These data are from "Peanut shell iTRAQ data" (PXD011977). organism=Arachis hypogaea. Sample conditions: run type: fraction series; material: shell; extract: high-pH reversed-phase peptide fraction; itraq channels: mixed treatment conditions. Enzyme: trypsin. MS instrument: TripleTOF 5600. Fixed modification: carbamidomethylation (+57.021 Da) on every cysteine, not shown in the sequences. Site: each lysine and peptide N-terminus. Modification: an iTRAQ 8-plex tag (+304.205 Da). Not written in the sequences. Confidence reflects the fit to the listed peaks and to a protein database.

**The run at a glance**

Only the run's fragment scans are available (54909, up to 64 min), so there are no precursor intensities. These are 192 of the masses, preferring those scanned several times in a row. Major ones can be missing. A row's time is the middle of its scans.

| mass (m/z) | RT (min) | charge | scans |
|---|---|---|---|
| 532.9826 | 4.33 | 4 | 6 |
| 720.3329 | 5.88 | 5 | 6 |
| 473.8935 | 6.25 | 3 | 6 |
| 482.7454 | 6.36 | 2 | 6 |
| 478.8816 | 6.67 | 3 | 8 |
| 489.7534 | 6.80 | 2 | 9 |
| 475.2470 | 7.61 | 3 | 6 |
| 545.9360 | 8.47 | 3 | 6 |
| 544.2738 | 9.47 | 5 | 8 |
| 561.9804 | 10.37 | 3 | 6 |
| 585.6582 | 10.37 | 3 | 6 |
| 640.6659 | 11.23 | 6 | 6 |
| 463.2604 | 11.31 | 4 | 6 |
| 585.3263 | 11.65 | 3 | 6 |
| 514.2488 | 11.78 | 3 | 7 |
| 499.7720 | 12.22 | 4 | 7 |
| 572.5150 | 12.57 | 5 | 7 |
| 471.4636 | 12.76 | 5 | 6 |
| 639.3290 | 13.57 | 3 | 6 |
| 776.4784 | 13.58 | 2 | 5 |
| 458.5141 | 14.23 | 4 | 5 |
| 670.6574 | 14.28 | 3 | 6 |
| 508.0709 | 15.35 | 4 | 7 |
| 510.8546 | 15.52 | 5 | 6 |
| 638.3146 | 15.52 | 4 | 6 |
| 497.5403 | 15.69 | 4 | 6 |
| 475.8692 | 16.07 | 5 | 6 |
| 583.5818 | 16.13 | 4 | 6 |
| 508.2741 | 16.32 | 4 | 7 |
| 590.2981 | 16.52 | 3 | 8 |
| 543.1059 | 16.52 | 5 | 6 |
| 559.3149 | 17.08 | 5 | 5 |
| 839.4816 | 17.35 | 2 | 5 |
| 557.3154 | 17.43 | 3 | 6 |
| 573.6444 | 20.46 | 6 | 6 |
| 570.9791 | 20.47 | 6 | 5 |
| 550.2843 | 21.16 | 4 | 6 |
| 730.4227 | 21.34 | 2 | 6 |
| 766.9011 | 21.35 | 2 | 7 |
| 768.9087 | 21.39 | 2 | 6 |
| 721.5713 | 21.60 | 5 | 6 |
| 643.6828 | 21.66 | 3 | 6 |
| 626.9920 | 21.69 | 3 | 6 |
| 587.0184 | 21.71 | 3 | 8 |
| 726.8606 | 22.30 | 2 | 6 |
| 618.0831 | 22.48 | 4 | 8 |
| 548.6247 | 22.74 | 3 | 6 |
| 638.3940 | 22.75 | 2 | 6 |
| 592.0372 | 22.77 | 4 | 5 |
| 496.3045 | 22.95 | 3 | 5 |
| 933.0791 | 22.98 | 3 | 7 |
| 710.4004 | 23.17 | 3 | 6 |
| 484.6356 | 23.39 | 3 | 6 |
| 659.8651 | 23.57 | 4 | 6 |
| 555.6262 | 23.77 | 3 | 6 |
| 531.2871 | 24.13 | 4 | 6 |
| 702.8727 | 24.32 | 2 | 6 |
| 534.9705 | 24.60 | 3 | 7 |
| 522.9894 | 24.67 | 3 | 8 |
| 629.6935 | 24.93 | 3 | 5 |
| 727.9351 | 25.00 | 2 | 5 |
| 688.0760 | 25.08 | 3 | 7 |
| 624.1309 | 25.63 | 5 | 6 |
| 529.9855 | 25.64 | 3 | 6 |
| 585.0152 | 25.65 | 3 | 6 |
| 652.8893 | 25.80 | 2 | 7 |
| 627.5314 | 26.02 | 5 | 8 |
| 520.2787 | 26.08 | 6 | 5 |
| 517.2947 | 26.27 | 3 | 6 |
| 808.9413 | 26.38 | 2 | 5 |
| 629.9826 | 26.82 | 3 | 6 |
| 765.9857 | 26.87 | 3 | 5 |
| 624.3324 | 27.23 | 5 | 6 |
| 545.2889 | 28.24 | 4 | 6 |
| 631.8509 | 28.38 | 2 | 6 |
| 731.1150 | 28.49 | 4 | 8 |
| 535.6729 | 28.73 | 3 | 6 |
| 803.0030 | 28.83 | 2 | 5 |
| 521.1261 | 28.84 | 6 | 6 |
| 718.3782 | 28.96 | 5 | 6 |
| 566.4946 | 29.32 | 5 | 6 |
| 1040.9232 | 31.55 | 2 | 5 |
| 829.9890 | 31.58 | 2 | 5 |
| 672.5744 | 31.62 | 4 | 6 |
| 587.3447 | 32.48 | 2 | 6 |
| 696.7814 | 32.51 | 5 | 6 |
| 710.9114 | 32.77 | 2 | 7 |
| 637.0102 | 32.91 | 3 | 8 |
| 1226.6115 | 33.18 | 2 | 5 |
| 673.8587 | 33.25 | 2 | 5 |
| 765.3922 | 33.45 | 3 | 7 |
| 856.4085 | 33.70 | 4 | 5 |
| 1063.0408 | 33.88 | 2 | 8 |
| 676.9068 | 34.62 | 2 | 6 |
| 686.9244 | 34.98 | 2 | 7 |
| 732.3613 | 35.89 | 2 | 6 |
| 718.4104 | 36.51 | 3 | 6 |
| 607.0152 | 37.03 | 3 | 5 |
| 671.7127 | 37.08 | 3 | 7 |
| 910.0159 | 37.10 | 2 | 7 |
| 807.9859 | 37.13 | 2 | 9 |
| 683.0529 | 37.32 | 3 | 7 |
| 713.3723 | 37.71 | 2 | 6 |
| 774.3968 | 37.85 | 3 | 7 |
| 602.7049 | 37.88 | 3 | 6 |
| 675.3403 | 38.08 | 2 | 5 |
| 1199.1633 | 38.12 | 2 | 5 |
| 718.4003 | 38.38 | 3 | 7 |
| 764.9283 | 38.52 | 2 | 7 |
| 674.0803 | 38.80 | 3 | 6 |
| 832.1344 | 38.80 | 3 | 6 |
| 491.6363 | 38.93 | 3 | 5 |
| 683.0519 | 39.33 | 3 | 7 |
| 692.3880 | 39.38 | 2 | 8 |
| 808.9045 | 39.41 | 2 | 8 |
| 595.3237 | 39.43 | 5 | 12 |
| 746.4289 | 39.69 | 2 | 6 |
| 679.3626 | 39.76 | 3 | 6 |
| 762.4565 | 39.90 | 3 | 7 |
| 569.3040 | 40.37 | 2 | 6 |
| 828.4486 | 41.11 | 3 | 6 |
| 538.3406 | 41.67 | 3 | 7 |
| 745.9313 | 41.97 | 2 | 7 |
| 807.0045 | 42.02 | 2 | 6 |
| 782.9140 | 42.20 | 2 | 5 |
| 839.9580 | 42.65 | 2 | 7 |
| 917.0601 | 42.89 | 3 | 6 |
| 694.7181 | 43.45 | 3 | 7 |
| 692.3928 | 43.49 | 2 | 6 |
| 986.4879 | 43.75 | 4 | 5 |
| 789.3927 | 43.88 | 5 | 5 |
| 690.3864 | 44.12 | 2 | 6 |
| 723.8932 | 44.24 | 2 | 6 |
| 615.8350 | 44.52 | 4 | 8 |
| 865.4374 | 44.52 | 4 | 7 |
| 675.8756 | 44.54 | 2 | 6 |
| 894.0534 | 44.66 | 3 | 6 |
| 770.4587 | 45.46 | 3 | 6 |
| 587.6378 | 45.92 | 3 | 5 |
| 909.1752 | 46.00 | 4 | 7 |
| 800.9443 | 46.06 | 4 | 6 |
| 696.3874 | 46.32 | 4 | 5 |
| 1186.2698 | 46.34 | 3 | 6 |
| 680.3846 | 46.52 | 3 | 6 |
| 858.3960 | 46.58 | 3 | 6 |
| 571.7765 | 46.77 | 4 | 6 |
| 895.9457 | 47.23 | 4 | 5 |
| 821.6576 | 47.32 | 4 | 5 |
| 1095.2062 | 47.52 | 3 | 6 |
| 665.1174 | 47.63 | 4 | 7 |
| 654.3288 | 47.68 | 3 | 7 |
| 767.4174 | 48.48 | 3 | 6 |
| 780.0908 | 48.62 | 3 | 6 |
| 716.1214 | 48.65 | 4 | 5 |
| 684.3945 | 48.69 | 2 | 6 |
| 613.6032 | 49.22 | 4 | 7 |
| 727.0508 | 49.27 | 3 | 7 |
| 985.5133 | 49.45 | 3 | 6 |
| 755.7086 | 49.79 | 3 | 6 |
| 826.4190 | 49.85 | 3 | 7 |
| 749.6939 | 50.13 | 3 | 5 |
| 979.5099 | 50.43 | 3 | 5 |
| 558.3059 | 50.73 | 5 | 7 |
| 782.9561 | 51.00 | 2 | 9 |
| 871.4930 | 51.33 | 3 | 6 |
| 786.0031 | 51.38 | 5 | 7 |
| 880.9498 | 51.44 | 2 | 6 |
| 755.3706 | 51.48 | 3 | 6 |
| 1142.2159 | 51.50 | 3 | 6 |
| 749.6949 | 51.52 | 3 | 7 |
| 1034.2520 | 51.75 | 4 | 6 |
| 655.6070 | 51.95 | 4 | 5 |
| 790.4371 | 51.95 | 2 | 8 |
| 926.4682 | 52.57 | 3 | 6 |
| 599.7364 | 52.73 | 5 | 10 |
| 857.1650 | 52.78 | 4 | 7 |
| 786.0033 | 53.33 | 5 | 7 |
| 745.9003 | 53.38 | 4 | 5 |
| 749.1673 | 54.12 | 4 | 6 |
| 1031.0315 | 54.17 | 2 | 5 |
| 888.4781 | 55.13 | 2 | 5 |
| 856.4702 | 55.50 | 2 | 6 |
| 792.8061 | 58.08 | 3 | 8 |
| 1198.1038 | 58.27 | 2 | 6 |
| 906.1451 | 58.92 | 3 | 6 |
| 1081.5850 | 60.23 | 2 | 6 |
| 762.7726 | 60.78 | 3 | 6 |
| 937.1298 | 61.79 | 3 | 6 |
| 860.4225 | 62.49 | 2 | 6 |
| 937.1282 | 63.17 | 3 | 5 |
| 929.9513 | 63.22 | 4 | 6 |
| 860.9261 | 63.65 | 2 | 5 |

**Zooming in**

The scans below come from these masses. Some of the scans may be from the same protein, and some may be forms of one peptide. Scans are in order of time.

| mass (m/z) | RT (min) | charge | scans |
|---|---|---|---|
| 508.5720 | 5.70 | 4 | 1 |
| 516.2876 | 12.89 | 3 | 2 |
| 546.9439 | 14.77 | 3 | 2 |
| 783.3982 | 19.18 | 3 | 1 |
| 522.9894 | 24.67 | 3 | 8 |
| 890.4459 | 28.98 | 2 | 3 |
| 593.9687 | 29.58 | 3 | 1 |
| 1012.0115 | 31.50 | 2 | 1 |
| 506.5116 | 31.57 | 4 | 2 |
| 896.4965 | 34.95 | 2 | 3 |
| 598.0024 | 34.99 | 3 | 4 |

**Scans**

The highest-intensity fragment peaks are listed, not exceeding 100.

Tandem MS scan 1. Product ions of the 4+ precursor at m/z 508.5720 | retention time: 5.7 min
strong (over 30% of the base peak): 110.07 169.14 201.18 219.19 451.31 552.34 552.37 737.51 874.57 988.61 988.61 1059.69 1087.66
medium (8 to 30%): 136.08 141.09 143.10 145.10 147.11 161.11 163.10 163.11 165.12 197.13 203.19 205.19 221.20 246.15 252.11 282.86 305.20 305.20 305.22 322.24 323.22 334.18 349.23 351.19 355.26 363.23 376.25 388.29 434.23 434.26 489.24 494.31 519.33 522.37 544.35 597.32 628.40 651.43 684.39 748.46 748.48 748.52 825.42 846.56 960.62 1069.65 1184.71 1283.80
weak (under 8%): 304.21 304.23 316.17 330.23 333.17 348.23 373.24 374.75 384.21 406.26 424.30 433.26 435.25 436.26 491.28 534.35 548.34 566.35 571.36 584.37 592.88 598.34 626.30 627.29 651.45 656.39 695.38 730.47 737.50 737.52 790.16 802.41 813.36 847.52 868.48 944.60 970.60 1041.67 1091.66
Putative peptide: KHNVPVPVTK 0.99
Protein: argininosuccinate synthase (Ahy_B04g071220, A0A444ZK96)
Assignments:
y1: 451.31
y2: 552.37
y3: 651.43
y4: 748.48
y4 2+: 374.75
y6: 944.60
b1: 737.51
b2: 874.57
b3: 988.61
b4: 1087.66
b4 2+: 544.35
b4 3+: 363.23
b5: 1184.71
b6: 1283.80
y2-H2O: 534.35
y4-H2O: 730.47
b3-H2O: 970.60
b4-H2O: 1069.65
a2: 846.56
a3: 960.62
a4: 1059.69
Imm-H: 110.07

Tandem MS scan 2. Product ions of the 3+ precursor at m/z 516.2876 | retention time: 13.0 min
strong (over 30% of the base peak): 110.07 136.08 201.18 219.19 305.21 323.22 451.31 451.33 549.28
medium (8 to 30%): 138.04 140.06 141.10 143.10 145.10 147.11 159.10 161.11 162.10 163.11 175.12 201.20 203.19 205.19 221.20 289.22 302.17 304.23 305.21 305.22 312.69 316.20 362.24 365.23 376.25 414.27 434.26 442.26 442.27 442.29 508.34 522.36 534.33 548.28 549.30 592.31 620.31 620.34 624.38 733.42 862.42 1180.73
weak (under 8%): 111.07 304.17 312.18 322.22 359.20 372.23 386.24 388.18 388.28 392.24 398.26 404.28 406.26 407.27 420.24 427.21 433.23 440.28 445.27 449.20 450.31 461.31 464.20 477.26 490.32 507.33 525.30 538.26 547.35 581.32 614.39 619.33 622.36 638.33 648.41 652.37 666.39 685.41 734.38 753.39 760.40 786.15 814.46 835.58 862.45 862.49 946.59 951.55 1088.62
Putative peptide: EDAIEYAK 0.90
Protein: argininosuccinate synthase (Ahy_B04g071220, A0A444ZK96)
Assignments:
y1: 451.31
y2: 522.36
y3: 685.41
y4: 814.46
b1: 434.26
b2: 549.28
b3: 620.31
b5: 862.45
a1: 406.26
Imm-Y: 136.08
intact tag: 305.21

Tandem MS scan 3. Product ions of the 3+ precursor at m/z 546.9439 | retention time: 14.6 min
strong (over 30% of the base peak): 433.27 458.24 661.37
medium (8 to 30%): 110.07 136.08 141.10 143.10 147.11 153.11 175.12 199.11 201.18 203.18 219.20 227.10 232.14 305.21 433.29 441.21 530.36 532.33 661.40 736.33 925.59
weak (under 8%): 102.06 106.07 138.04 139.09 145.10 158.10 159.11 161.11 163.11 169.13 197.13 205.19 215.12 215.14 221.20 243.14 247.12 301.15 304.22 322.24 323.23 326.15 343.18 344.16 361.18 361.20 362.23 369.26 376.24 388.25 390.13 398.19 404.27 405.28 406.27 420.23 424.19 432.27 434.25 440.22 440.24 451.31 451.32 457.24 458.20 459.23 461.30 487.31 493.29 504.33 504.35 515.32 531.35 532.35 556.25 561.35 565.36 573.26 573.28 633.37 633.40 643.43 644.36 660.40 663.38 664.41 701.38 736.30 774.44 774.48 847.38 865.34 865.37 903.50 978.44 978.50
Putative peptide: QVEIEYDPEGR 0.99
Protein: 4-(cytidine 5'-diphospho)-2-C-methyl-D-erythritol kinase (Ahy_A08g037851, A0A445BS37)
Assignments:
y1: 175.12
y2: 232.14
y3: 361.18
y4: 458.24
y5: 573.26
y6: 736.33
y7: 865.37
y8: 978.44
b1: 433.27
b2: 532.33
b4: 774.48
b5: 903.50
y1-NH3: 158.10
y2-NH3: 215.12
y3-H2O: 343.18
y3-NH3: 344.16
y4-NH3: 441.21
y5-NH3: 556.25
b2-NH3: 515.32
b3-NH3: 644.36
a1: 405.28
a2: 504.35
PE-CO internal: 199.11
EI-CO internal: 215.14
PE internal: 227.10
EI internal: 243.14
Imm-Y: 136.08
intact tag: 305.21

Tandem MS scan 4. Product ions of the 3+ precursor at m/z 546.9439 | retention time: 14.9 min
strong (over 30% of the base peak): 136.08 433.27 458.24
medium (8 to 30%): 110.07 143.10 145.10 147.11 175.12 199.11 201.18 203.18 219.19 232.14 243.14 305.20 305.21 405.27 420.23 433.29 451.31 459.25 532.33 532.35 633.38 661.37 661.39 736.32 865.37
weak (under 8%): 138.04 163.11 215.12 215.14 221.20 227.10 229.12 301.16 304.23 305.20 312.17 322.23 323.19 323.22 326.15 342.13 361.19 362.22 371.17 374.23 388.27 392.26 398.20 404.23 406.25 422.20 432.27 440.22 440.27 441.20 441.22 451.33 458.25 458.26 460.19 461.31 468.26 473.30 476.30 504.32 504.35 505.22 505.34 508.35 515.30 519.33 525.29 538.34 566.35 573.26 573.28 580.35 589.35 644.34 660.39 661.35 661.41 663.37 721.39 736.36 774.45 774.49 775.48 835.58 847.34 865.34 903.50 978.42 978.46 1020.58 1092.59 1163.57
Same precursor as scan 3 and at about the same time. Shared peaks include that scan's b5, y1, y2, y4, y5, y6, y7 and y8.
Putative peptide: QVEIEYDPEGR 0.99
Protein: 4-(cytidine 5'-diphospho)-2-C-methyl-D-erythritol kinase (Ahy_A08g037851, A0A445BS37)
Assignments:
y1: 175.12
y2: 232.14
y4: 458.24
y5: 573.26
y6: 736.32
y7: 865.37
y8: 978.46
b1: 433.27
b2: 532.35
b3: 661.39
b5: 903.50
y2-NH3: 215.12
y4-H2O: 440.22
y4-NH3: 441.20
b7-H2O: 1163.57
a1: 405.27
a2: 504.35
a3: 633.38
PE-CO internal: 199.11
PE internal: 227.10
EI internal: 243.14
DPE internal: 342.13
Imm-Y: 136.08
intact tag: 305.21

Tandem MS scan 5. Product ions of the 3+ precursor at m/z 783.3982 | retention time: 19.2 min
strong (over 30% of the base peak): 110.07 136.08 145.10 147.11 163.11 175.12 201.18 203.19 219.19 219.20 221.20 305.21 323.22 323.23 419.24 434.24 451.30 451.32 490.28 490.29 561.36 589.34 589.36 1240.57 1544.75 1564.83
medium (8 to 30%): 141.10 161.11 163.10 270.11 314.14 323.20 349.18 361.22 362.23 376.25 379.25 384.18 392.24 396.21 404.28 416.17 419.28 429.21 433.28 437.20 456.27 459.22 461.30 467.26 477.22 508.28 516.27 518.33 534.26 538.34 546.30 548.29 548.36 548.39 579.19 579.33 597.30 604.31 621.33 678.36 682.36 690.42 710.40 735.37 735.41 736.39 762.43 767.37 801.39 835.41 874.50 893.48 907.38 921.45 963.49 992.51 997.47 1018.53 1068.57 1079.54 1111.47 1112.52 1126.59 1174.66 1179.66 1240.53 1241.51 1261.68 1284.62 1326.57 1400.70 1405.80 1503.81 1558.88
Putative peptide: GQVPPPGAGGFSAADGGPTTFR 0.90
Protein: J domain-containing protein (Ahy_A02g006731, A0A445EB96)
Assignments:
y1: 175.12
y5: 621.33
y6: 678.36
y7: 735.37
y9: 921.45
b1: 362.23
b2: 490.29
b3: 589.36
y5-NH3: 604.31
a3: 561.36

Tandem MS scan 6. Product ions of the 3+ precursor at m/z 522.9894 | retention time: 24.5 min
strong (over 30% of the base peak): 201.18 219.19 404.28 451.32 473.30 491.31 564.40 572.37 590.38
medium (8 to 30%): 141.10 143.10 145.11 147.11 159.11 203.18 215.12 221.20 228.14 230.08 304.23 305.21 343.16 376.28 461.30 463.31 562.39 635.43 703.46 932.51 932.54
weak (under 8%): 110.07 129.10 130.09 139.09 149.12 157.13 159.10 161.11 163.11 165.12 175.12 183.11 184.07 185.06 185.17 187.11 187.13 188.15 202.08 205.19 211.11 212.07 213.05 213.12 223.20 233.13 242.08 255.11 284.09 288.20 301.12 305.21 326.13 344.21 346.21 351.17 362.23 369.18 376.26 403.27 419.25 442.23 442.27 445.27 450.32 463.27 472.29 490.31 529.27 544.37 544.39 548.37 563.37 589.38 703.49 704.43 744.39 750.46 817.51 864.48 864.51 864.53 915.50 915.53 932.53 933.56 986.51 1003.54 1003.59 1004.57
Putative peptide: VSVLNDALK 0.99
Protein: 30S ribosomal protein S8, chloroplastic (Ahy_B09g100076, A0A444XVM3)
Assignments:
y1: 451.32
y2: 564.40
y3: 635.43
y4: 750.46
y5: 864.51
b1: 404.28
b2: 491.31
b3: 590.38
b4: 703.46
b5: 817.51
b6: 932.53
b2-H2O: 473.30
b3-H2O: 572.37
b6-NH3: 915.50
a1: 376.28
a2: 463.31
a3: 562.39
SV-CO internal: 159.11
SV internal: 187.11
LN internal: 228.14
VLND internal: 442.23
intact tag: 305.21

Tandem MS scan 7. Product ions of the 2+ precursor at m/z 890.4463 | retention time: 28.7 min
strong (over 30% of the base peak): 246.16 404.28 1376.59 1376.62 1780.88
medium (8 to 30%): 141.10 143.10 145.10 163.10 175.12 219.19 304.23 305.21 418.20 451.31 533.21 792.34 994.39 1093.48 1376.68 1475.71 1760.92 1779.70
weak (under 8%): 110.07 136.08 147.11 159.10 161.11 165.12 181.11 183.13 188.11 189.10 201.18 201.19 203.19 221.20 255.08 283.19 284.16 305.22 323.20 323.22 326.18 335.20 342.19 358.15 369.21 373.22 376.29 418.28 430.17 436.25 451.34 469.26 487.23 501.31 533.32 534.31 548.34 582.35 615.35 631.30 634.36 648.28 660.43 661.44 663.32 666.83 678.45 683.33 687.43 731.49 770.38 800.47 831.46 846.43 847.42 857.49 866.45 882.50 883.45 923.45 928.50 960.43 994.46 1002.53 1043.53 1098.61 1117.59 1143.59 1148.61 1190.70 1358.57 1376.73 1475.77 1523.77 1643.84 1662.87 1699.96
Putative peptide: VPSVVAMAGMN(+0.98)GDAR 0.95
Protein: CTLH domain-containing protein (Ahy_A02g006296, A0A445E9T9)
Assignments:
y1: 175.12
y2: 246.16
y4: 418.20
y8: 792.34
y10: 994.39
y11: 1093.48
y14: 1376.62
b1: 404.28
b4: 687.43
y13-H2O 2+: 631.30
b9-H2O: 1098.61
a1: 376.29
intact tag: 305.21

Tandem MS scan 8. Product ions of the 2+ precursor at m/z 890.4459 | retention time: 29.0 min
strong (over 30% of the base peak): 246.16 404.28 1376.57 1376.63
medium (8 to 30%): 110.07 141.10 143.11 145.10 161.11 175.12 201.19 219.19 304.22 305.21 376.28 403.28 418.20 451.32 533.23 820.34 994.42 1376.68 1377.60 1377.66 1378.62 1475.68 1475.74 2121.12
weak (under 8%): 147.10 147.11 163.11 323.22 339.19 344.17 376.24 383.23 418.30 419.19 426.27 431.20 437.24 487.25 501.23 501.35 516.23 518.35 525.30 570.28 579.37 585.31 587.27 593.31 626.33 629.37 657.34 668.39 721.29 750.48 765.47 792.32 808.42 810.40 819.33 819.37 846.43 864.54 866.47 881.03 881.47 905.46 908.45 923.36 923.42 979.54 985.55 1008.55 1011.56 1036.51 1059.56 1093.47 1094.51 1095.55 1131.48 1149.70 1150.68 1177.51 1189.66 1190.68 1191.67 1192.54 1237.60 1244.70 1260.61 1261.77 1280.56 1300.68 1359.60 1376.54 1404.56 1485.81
Same precursor as scan 7 and at about the same time. The peaks in common include that scan's b1, y1, y2, y4, y11 and y14.
Putative peptide: VPSVVAMAGMN(+0.98)GDAR 0.98
Protein: CTLH domain-containing protein (Ahy_A02g006296, A0A445E9T9)
Assignments:
y1: 175.12
y2: 246.16
y4: 418.20
y5: 533.23
y7: 721.29
y8: 792.32
y9: 923.36
y10: 994.42
y11: 1093.47
y12: 1192.54
y14: 1376.63
b1: 404.28
y14-NH3: 1359.60
a1: 376.28

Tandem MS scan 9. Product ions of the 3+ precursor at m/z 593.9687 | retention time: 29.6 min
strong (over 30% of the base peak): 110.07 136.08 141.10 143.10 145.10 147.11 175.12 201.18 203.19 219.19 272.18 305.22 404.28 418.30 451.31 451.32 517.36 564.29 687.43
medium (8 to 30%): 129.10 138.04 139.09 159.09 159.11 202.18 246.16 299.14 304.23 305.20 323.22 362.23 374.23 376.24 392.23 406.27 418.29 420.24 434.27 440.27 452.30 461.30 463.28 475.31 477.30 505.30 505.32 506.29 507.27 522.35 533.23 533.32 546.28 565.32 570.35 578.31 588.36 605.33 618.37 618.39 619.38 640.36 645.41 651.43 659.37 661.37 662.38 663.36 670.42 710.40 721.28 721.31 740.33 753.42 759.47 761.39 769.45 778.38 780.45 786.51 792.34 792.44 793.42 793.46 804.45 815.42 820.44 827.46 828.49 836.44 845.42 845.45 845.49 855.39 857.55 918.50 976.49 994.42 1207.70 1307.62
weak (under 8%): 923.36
The same neutral mass as scan 7, at another charge. The peaks in common include scan 7's b1, b4, y1, y2 and y8.
Putative peptide: VPSVVAMAGMN(+0.98)GDAR 0.90
Protein: CTLH domain-containing protein (Ahy_A02g006296, A0A445E9T9)
Assignments:
y1: 175.12
y2: 246.16
y5: 533.23
y7: 721.28
y8: 792.34
y9: 923.36
y10: 994.42
b1: 404.28
b3: 588.36
b4: 687.43
b5: 786.51
b6: 857.55
b3-H2O: 570.35

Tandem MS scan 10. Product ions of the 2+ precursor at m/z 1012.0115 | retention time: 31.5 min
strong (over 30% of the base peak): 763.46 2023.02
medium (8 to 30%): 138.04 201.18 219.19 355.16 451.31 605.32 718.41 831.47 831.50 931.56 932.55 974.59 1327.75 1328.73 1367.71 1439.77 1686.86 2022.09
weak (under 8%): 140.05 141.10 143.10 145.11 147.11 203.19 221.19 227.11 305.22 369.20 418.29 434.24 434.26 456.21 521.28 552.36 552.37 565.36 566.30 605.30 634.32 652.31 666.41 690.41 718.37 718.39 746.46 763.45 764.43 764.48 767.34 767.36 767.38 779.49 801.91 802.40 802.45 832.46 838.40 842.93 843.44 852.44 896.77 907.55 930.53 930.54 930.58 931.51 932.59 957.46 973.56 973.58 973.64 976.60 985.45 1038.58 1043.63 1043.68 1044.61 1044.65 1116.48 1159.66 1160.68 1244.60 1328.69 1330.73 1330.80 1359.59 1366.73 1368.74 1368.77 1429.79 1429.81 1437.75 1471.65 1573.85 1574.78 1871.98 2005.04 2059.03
Putative peptide: ESMDAFMQNITK 0.90
Protein: argininosuccinate synthase (Ahy_B04g071220, A0A444ZK96)
Assignments:
y1: 451.31
y2: 552.37
y4: 779.49
y5: 907.55
y6: 1038.58
b1: 434.26
b2: 521.28
b4: 767.36
b5: 838.40
b6: 985.45
b7: 1116.48
b10: 1471.65
b3-H2O: 634.32
a6: 957.46

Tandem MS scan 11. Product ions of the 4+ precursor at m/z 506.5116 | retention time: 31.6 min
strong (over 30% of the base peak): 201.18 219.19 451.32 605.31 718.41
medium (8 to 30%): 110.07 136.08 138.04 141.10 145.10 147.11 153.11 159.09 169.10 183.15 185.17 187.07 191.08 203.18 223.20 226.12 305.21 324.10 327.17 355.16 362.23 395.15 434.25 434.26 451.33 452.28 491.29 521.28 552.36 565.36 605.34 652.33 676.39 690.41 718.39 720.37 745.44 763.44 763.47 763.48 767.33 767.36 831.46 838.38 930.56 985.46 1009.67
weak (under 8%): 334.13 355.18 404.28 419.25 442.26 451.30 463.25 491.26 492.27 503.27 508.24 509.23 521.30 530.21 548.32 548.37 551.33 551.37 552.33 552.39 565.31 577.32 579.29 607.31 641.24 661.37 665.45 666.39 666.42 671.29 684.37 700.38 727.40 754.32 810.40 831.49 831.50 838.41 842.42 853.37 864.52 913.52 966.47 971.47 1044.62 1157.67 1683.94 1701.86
The same neutral mass as scan 10, at another charge and at about the same time. The peaks in common include that scan's b1, b2, b4, b5, b6, y1 and y2.
Putative peptide: ESMDAFMQNITK 0.90
Protein: argininosuccinate synthase (Ahy_B04g071220, A0A444ZK96)
Assignments:
y1: 451.32
y2: 552.36
y3: 665.45
b1: 434.26
b2: 521.28
b3: 652.33
b4: 767.36
b5: 838.38
b6: 985.46
b2-H2O: 503.27
a5: 810.40
intact tag: 305.21

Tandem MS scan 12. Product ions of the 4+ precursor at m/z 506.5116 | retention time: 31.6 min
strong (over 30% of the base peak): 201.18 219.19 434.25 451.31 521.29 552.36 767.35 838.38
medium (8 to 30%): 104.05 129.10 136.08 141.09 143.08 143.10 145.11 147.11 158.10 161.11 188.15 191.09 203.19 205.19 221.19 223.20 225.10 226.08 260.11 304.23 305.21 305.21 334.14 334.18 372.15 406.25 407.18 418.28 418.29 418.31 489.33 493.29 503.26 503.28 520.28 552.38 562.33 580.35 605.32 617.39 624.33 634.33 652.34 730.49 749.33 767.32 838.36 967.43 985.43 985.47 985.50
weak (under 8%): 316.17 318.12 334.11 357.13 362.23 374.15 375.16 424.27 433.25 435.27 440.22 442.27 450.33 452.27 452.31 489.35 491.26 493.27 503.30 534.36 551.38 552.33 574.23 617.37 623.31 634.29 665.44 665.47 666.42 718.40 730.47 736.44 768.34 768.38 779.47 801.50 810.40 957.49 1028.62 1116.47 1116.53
The same precursor as scan 11 and at about the same time. Recurring here: scan 11's b2, b3, b4, b5, b6, y1 and y2.
Putative peptide: ESMDAFMQNITK 0.99
Protein: argininosuccinate synthase (Ahy_B04g071220, A0A444ZK96)
Assignments:
y1: 451.31
y2: 552.36
y3: 665.44
y4: 779.47
b1: 434.25
b2: 521.29
b3: 652.34
b4: 767.35
b5: 838.38
b6: 985.47
b7: 1116.47
y2-H2O: 534.36
b2-H2O: 503.28
b3-H2O: 634.33
b4-H2O: 749.33
b6-H2O: 967.43
a1: 406.25
a2: 493.29
a3: 624.33
SMD internal: 334.11
FMQ internal: 407.18
Imm-M: 104.05
intact tag: 305.21

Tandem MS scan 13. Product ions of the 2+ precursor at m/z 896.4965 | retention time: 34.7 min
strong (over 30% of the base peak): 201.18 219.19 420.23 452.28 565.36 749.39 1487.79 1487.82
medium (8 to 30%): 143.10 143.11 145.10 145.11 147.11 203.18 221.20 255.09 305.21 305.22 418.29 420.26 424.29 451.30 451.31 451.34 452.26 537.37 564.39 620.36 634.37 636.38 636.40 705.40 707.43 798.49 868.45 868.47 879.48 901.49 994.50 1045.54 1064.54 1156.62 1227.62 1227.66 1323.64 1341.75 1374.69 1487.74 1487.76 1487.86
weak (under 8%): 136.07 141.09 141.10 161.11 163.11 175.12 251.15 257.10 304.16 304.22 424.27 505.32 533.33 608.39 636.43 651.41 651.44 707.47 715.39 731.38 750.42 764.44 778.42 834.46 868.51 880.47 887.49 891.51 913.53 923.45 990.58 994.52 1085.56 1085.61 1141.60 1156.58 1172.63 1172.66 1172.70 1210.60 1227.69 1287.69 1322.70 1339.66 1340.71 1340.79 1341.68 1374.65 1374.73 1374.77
Putative peptide: FLAAGDDFSIK 0.99
Protein: CTLH domain-containing protein (Ahy_A02g006296, A0A445E9T9)
Assignments:
y1: 451.31
y2: 564.39
y3: 651.44
y4: 798.49
y5: 913.53
y7: 1085.56
y8: 1156.62
y9: 1227.66
y10: 1340.71
b1: 452.28
b2: 565.36
b3: 636.40
b4: 707.43
b5: 764.44
b6: 879.48
b7: 994.52
b8: 1141.60
b10: 1341.68
y10-H2O: 1322.70
b9-H2O: 1210.60
a1: 424.29
a2: 537.37
prec-H2O 2+: 887.49

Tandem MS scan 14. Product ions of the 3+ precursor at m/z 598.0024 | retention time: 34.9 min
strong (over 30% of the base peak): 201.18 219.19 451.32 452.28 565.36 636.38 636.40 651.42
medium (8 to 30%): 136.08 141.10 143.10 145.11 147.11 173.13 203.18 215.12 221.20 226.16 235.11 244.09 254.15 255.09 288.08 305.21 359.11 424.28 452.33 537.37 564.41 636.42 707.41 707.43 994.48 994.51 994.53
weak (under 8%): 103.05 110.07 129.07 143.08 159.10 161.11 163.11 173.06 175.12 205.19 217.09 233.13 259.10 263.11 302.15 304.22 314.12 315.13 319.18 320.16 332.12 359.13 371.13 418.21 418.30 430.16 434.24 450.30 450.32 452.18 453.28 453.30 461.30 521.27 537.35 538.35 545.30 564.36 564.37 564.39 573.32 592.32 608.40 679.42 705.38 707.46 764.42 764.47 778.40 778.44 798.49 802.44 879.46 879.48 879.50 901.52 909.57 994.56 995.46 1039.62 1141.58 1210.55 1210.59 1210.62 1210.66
Same neutral mass as scan 13, at another charge and at about the same time. Shared peaks include scan 13's b4, b6, b7, b8, y1, y2, y3 and y4.
Putative peptide: FLAAGDDFSIK 0.99
Protein: CTLH domain-containing protein (Ahy_A02g006296, A0A445E9T9)
Assignments:
y1: 451.32
y2: 564.41
y3: 651.42
y4: 798.49
b1: 452.28
b2: 565.36
b3: 636.40
b4: 707.43
b5: 764.47
b6: 879.48
b7: 994.51
b8: 1141.58
y9-NH3: 1210.62
b9-H2O: 1210.59
a1: 424.28
a2: 537.37
a3: 608.40
prec-NH3 3+: 592.32
GDD internal: 288.08
intact tag: 305.21

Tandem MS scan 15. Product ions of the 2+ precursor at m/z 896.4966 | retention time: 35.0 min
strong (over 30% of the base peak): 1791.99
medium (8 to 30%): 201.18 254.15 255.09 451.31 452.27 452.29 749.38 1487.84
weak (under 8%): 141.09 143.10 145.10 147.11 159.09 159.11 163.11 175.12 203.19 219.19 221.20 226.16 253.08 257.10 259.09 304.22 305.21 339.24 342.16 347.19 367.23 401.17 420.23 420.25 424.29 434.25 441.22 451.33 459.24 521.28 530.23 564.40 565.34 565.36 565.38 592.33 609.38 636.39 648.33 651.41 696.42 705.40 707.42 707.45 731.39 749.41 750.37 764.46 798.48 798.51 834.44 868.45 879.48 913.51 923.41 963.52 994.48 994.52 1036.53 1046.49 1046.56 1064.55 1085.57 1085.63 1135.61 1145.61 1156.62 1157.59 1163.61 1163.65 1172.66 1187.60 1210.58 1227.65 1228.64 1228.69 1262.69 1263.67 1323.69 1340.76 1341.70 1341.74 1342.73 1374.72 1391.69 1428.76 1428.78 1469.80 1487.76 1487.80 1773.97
Same precursor as scan 13 and at about the same time. Shared peaks include scan 13's b7, b10, y1, y2, y4, y7, y8 and y9.
Putative peptide: FLAAGDDFSIK 0.99
Protein: CTLH domain-containing protein (Ahy_A02g006296, A0A445E9T9)
Assignments:
y1: 451.31
y2: 564.40
y4: 798.51
y7: 1085.57
y8: 1156.62
y9: 1227.65
y10: 1340.76
b1: 452.29
b2: 565.36
b3: 636.39
b4: 707.45
b5: 764.46
b6: 879.48
b7: 994.52
b9: 1228.64
b10: 1341.70
b9-H2O: 1210.58
b10-H2O: 1323.69
a1: 424.29

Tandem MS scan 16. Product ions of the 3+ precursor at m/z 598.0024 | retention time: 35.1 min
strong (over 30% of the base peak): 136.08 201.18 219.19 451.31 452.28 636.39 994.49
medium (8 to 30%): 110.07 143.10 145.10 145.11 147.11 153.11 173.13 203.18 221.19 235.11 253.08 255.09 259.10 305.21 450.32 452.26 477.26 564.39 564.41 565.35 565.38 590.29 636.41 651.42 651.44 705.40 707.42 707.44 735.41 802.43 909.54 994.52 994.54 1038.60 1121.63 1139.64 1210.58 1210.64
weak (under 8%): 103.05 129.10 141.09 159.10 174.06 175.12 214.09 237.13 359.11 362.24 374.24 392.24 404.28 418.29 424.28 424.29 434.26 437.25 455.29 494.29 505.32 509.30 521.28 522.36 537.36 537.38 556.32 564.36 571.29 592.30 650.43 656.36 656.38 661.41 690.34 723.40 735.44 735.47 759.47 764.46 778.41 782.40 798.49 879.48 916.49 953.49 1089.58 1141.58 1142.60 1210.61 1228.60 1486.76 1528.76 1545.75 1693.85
Same precursor as scan 14 and at about the same time. The peaks in common include scan 14's b5, b6, b7, b8, y1, y2, y3 and y4.
Putative peptide: FLAAGDDFSIK 0.99
Protein: CTLH domain-containing protein (Ahy_A02g006296, A0A445E9T9)
Assignments:
y1: 451.31
y2: 564.41
y3: 651.44
y4: 798.49
b1: 452.28
b3: 636.41
b4: 707.44
b5: 764.46
b6: 879.48
b7: 994.52
b8: 1141.58
b9: 1228.60
y9-NH3: 1210.64
b9-H2O: 1210.61
a1: 424.29
a2: 537.38
intact tag: 305.21

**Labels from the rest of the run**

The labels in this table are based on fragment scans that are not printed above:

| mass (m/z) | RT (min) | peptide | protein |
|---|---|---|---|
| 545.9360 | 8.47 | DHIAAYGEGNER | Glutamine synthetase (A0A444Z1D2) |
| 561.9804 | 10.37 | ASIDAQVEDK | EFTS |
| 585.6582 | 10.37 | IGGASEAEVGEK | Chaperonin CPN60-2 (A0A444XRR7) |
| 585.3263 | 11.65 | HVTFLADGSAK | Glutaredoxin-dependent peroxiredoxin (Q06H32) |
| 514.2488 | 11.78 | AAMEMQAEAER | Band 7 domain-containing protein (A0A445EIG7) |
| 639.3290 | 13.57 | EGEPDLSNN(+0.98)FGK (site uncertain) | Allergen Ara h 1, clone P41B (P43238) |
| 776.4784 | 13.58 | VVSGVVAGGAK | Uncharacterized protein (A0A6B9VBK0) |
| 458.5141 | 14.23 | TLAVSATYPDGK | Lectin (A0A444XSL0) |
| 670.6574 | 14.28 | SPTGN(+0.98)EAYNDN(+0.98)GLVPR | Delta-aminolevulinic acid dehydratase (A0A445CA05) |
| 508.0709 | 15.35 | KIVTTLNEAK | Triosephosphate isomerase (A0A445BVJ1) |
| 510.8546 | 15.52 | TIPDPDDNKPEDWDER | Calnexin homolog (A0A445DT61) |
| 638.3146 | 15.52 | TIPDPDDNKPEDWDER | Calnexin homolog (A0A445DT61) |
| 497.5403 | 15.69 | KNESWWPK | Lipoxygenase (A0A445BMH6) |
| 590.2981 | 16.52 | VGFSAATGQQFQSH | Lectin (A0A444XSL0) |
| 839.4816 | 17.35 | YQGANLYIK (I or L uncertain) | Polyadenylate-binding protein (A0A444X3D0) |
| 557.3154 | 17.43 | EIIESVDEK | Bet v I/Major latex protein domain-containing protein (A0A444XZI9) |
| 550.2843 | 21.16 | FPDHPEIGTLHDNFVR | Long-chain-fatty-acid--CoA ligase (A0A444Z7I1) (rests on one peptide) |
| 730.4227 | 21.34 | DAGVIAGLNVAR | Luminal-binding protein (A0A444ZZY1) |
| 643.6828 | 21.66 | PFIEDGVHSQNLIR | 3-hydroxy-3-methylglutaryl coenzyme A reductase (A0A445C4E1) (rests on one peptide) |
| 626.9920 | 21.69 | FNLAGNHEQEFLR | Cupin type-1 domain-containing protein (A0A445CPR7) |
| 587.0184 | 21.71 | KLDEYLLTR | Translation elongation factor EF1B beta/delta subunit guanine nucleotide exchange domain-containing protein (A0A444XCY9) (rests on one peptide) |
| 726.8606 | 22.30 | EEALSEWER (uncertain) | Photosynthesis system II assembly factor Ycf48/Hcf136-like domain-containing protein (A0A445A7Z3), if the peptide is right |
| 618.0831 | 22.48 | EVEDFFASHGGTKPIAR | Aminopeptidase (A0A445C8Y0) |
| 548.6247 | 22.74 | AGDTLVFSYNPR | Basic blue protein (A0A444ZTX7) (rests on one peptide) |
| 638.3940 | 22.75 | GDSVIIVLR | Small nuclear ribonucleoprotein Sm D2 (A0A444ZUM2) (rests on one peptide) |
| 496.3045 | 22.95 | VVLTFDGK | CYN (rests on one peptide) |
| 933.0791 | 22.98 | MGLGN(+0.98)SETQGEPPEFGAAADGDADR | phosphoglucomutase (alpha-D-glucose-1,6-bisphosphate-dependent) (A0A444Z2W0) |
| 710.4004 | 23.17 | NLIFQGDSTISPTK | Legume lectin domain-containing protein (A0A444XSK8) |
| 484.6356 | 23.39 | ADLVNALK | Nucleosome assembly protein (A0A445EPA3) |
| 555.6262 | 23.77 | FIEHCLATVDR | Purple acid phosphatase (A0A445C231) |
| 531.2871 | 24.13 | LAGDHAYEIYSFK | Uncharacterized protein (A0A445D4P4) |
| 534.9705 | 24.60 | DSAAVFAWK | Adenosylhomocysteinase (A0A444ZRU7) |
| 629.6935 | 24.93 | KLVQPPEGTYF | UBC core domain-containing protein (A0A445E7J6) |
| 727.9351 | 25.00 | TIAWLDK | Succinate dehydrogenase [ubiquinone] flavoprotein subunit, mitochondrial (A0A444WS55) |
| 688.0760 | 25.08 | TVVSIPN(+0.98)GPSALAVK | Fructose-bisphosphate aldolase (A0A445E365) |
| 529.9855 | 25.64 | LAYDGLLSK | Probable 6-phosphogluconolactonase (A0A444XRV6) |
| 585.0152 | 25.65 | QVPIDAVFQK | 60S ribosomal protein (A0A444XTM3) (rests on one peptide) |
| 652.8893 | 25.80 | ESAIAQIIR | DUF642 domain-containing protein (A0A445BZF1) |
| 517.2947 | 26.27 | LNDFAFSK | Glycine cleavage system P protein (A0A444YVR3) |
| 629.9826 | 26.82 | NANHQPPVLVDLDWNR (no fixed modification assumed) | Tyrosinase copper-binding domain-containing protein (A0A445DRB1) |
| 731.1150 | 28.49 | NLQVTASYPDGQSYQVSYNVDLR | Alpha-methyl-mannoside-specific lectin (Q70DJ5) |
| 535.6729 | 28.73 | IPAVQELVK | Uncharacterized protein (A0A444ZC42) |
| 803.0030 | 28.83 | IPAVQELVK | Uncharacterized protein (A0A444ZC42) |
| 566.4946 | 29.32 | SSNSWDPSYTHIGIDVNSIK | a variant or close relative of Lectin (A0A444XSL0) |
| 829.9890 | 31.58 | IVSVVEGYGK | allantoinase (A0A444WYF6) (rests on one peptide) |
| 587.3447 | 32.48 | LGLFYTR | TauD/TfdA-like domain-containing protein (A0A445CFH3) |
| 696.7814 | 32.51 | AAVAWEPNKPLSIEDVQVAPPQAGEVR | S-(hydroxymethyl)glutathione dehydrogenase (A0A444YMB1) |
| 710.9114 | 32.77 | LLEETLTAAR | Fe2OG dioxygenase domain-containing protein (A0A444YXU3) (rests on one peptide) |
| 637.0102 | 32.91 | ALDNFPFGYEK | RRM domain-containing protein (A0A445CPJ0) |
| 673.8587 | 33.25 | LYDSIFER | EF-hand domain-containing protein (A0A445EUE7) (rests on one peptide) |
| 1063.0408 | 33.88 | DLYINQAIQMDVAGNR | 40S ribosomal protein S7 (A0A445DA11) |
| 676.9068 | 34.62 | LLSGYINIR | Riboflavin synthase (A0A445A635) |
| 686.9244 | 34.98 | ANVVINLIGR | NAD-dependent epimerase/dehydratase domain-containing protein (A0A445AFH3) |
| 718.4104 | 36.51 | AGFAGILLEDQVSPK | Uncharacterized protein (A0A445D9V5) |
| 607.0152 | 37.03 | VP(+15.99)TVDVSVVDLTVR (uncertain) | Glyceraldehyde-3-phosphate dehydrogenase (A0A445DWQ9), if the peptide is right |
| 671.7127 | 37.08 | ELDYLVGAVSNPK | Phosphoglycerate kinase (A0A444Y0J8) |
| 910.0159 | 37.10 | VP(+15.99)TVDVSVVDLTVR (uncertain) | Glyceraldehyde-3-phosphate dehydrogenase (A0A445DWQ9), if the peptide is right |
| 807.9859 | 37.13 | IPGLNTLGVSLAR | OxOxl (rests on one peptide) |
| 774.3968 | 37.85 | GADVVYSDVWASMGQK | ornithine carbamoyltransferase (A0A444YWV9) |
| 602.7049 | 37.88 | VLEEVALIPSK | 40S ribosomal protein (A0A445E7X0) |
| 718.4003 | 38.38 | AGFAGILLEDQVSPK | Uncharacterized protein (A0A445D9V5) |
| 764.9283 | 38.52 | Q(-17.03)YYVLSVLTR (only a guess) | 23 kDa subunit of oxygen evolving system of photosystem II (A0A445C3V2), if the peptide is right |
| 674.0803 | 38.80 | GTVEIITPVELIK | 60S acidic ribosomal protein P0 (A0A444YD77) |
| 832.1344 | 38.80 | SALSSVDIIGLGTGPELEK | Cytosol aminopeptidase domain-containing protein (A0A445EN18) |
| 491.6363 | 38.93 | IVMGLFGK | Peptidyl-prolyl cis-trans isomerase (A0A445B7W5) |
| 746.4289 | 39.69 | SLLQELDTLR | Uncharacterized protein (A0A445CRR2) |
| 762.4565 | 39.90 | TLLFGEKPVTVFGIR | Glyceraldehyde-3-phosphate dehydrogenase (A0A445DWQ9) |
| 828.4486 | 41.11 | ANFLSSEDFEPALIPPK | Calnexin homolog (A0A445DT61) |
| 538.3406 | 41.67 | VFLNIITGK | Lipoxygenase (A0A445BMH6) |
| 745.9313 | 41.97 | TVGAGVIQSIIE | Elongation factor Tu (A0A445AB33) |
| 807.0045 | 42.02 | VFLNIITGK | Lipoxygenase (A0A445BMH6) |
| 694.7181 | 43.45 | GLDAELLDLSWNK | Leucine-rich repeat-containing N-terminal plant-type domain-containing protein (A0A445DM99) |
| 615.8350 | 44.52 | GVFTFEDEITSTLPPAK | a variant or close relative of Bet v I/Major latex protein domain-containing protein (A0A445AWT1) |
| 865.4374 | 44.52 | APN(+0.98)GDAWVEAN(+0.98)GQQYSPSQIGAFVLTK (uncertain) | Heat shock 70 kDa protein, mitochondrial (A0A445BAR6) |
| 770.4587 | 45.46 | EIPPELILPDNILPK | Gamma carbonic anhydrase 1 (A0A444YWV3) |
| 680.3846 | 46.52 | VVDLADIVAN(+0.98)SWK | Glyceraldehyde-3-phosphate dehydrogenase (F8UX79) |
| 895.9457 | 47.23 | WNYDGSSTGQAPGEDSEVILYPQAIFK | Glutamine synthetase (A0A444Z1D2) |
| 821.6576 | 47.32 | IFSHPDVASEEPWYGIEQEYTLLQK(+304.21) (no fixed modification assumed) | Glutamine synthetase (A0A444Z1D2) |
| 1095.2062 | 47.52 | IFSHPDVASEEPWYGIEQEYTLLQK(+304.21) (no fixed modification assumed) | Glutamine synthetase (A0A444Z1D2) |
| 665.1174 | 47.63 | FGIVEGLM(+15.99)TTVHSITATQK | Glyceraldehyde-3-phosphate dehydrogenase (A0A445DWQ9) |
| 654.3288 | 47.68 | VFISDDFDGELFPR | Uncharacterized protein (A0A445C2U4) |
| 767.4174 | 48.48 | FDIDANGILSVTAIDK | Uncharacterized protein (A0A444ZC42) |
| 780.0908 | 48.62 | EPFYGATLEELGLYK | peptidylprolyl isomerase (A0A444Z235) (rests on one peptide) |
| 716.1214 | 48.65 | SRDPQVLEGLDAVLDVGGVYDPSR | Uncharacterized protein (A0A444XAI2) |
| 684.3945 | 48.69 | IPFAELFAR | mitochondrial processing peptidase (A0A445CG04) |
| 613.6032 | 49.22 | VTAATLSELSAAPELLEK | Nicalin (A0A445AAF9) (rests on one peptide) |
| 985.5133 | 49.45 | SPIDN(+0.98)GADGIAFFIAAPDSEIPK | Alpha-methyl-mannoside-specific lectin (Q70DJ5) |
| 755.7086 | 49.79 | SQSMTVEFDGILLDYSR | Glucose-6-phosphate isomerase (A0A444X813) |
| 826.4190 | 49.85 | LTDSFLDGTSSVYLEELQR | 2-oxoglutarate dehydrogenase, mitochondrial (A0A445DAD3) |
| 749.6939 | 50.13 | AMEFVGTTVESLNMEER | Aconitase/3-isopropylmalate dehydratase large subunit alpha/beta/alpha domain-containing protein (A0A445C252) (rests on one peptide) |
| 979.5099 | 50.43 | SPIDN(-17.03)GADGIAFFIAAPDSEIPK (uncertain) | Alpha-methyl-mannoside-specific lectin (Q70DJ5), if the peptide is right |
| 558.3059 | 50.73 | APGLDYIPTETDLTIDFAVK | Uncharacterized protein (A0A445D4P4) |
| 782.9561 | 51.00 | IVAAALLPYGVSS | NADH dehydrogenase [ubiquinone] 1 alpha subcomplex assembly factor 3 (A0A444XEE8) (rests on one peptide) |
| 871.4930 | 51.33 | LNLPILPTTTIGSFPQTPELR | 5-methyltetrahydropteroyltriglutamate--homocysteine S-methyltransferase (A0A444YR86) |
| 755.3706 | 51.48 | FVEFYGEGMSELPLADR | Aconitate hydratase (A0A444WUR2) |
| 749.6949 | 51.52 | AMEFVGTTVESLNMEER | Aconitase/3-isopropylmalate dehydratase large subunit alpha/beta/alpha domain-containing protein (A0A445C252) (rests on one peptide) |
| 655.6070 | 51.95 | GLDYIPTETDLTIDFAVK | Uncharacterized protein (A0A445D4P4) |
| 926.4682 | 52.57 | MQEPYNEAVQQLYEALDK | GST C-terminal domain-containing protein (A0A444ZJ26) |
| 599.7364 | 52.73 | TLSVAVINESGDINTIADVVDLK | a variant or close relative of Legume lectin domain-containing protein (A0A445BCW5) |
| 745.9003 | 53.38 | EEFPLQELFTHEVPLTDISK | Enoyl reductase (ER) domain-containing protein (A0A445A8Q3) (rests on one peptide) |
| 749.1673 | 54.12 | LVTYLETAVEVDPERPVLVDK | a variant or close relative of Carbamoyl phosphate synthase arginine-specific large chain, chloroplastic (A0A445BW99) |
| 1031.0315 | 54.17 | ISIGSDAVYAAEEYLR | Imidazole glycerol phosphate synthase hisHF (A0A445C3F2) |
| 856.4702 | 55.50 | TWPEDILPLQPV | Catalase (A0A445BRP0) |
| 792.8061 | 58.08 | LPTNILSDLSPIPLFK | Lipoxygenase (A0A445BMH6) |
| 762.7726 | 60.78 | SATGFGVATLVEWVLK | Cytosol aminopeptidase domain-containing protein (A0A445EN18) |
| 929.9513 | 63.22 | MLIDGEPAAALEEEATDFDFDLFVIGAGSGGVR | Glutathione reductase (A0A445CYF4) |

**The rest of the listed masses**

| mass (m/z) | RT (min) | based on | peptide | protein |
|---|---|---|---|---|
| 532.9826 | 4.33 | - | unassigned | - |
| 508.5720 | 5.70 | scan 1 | KHNVPVPVTK | argininosuccinate synthase (A0A444ZK96) |
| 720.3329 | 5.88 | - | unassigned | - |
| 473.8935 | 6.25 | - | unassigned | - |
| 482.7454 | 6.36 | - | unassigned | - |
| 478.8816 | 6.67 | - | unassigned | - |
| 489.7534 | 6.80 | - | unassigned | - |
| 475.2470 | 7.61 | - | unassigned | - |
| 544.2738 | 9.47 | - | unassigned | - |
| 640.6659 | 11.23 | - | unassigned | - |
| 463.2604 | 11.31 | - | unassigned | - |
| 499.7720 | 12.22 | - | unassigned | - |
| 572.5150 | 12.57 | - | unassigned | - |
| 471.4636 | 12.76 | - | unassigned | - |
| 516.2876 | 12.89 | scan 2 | EDAIEYAK | argininosuccinate synthase (A0A444ZK96) |
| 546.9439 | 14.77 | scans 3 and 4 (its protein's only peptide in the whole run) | QVEIEYDPEGR | 4-(cytidine 5'-diphospho)-2-C-methyl-D-erythritol kinase (A0A445BS37) (rests on one peptide) |
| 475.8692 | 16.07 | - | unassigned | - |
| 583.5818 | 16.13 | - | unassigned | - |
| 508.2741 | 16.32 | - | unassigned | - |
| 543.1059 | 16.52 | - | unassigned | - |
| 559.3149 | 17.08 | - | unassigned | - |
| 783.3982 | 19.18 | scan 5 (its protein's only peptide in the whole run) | GQVPPPGAGGFSAADGGPTTFR | J domain-containing protein (A0A445EB96) (rests on one peptide) |
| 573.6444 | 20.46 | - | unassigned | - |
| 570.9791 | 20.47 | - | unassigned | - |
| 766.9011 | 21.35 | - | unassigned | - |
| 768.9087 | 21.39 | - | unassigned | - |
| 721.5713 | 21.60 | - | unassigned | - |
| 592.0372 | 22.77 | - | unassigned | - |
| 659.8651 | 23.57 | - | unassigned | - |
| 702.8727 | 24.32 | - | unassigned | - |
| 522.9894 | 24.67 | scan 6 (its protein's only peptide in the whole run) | VSVLNDALK | 30S ribosomal protein S8, chloroplastic (A0A444XVM3) (rests on one peptide) |
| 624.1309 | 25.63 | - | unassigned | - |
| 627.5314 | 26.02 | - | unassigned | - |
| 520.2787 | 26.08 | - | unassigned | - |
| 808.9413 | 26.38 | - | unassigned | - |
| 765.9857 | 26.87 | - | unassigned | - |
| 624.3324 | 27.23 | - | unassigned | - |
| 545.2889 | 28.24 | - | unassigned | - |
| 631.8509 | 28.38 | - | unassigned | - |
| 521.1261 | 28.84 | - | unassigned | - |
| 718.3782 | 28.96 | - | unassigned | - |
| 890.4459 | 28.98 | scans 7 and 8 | VPSVVAMAGMN(+0.98)GDAR | CTLH domain-containing protein (A0A445E9T9) |
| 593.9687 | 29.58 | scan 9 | VPSVVAMAGMN(+0.98)GDAR | CTLH domain-containing protein (A0A445E9T9) |
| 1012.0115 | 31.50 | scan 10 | ESMDAFMQNITK | argininosuccinate synthase (A0A444ZK96) |
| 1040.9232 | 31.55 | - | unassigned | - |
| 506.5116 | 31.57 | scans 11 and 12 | ESMDAFMQNITK | argininosuccinate synthase (A0A444ZK96) |
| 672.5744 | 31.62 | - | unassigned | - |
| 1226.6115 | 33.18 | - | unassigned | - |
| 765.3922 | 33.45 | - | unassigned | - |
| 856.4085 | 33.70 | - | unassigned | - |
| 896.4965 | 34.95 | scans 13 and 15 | FLAAGDDFSIK | CTLH domain-containing protein (A0A445E9T9) |
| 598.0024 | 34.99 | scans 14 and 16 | FLAAGDDFSIK | CTLH domain-containing protein (A0A445E9T9) |
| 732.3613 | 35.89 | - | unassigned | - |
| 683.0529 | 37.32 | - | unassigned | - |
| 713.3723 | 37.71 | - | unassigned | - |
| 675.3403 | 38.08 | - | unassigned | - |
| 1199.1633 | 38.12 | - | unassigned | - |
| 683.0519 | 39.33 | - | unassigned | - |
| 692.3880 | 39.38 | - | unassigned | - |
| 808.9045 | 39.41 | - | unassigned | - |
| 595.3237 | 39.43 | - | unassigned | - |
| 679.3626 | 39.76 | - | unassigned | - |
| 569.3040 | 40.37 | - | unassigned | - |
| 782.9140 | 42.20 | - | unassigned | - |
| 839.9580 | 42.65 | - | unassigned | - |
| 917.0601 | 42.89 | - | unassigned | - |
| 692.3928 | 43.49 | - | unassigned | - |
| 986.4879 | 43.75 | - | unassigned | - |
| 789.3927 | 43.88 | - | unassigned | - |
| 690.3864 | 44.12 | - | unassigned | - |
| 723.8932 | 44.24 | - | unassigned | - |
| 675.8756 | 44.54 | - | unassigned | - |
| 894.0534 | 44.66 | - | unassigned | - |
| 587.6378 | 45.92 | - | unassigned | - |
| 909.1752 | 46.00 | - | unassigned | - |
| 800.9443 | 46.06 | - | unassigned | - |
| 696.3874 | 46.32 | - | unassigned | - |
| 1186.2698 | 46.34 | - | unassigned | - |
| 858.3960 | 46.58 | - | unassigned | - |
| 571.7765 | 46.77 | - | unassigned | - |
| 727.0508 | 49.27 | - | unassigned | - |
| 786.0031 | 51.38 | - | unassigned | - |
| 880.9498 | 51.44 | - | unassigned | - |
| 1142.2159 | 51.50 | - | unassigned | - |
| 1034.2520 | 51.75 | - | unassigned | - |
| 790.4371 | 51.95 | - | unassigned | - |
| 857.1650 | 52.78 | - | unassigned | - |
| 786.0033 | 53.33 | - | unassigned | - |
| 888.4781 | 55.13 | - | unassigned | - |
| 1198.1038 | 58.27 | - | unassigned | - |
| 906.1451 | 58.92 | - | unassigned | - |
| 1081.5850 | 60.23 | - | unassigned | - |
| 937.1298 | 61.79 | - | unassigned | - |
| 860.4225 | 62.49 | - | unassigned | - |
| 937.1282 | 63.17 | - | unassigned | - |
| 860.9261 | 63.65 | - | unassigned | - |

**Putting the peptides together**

- Scans 1, 2, 10, 11 and 12: 3 peptides of argininosuccinate synthase (Ahy_B04g071220, A0A444ZK96). These scans cover residues 240-257 and 409-420 of its 486 residues.
- Scans 7, 8, 9, 13, 14, 15 and 16: 2 peptides of CTLH domain-containing protein (Ahy_A02g006296, A0A445E9T9). These scans cover residues 731-741 and 835-849 of its 1252 residues.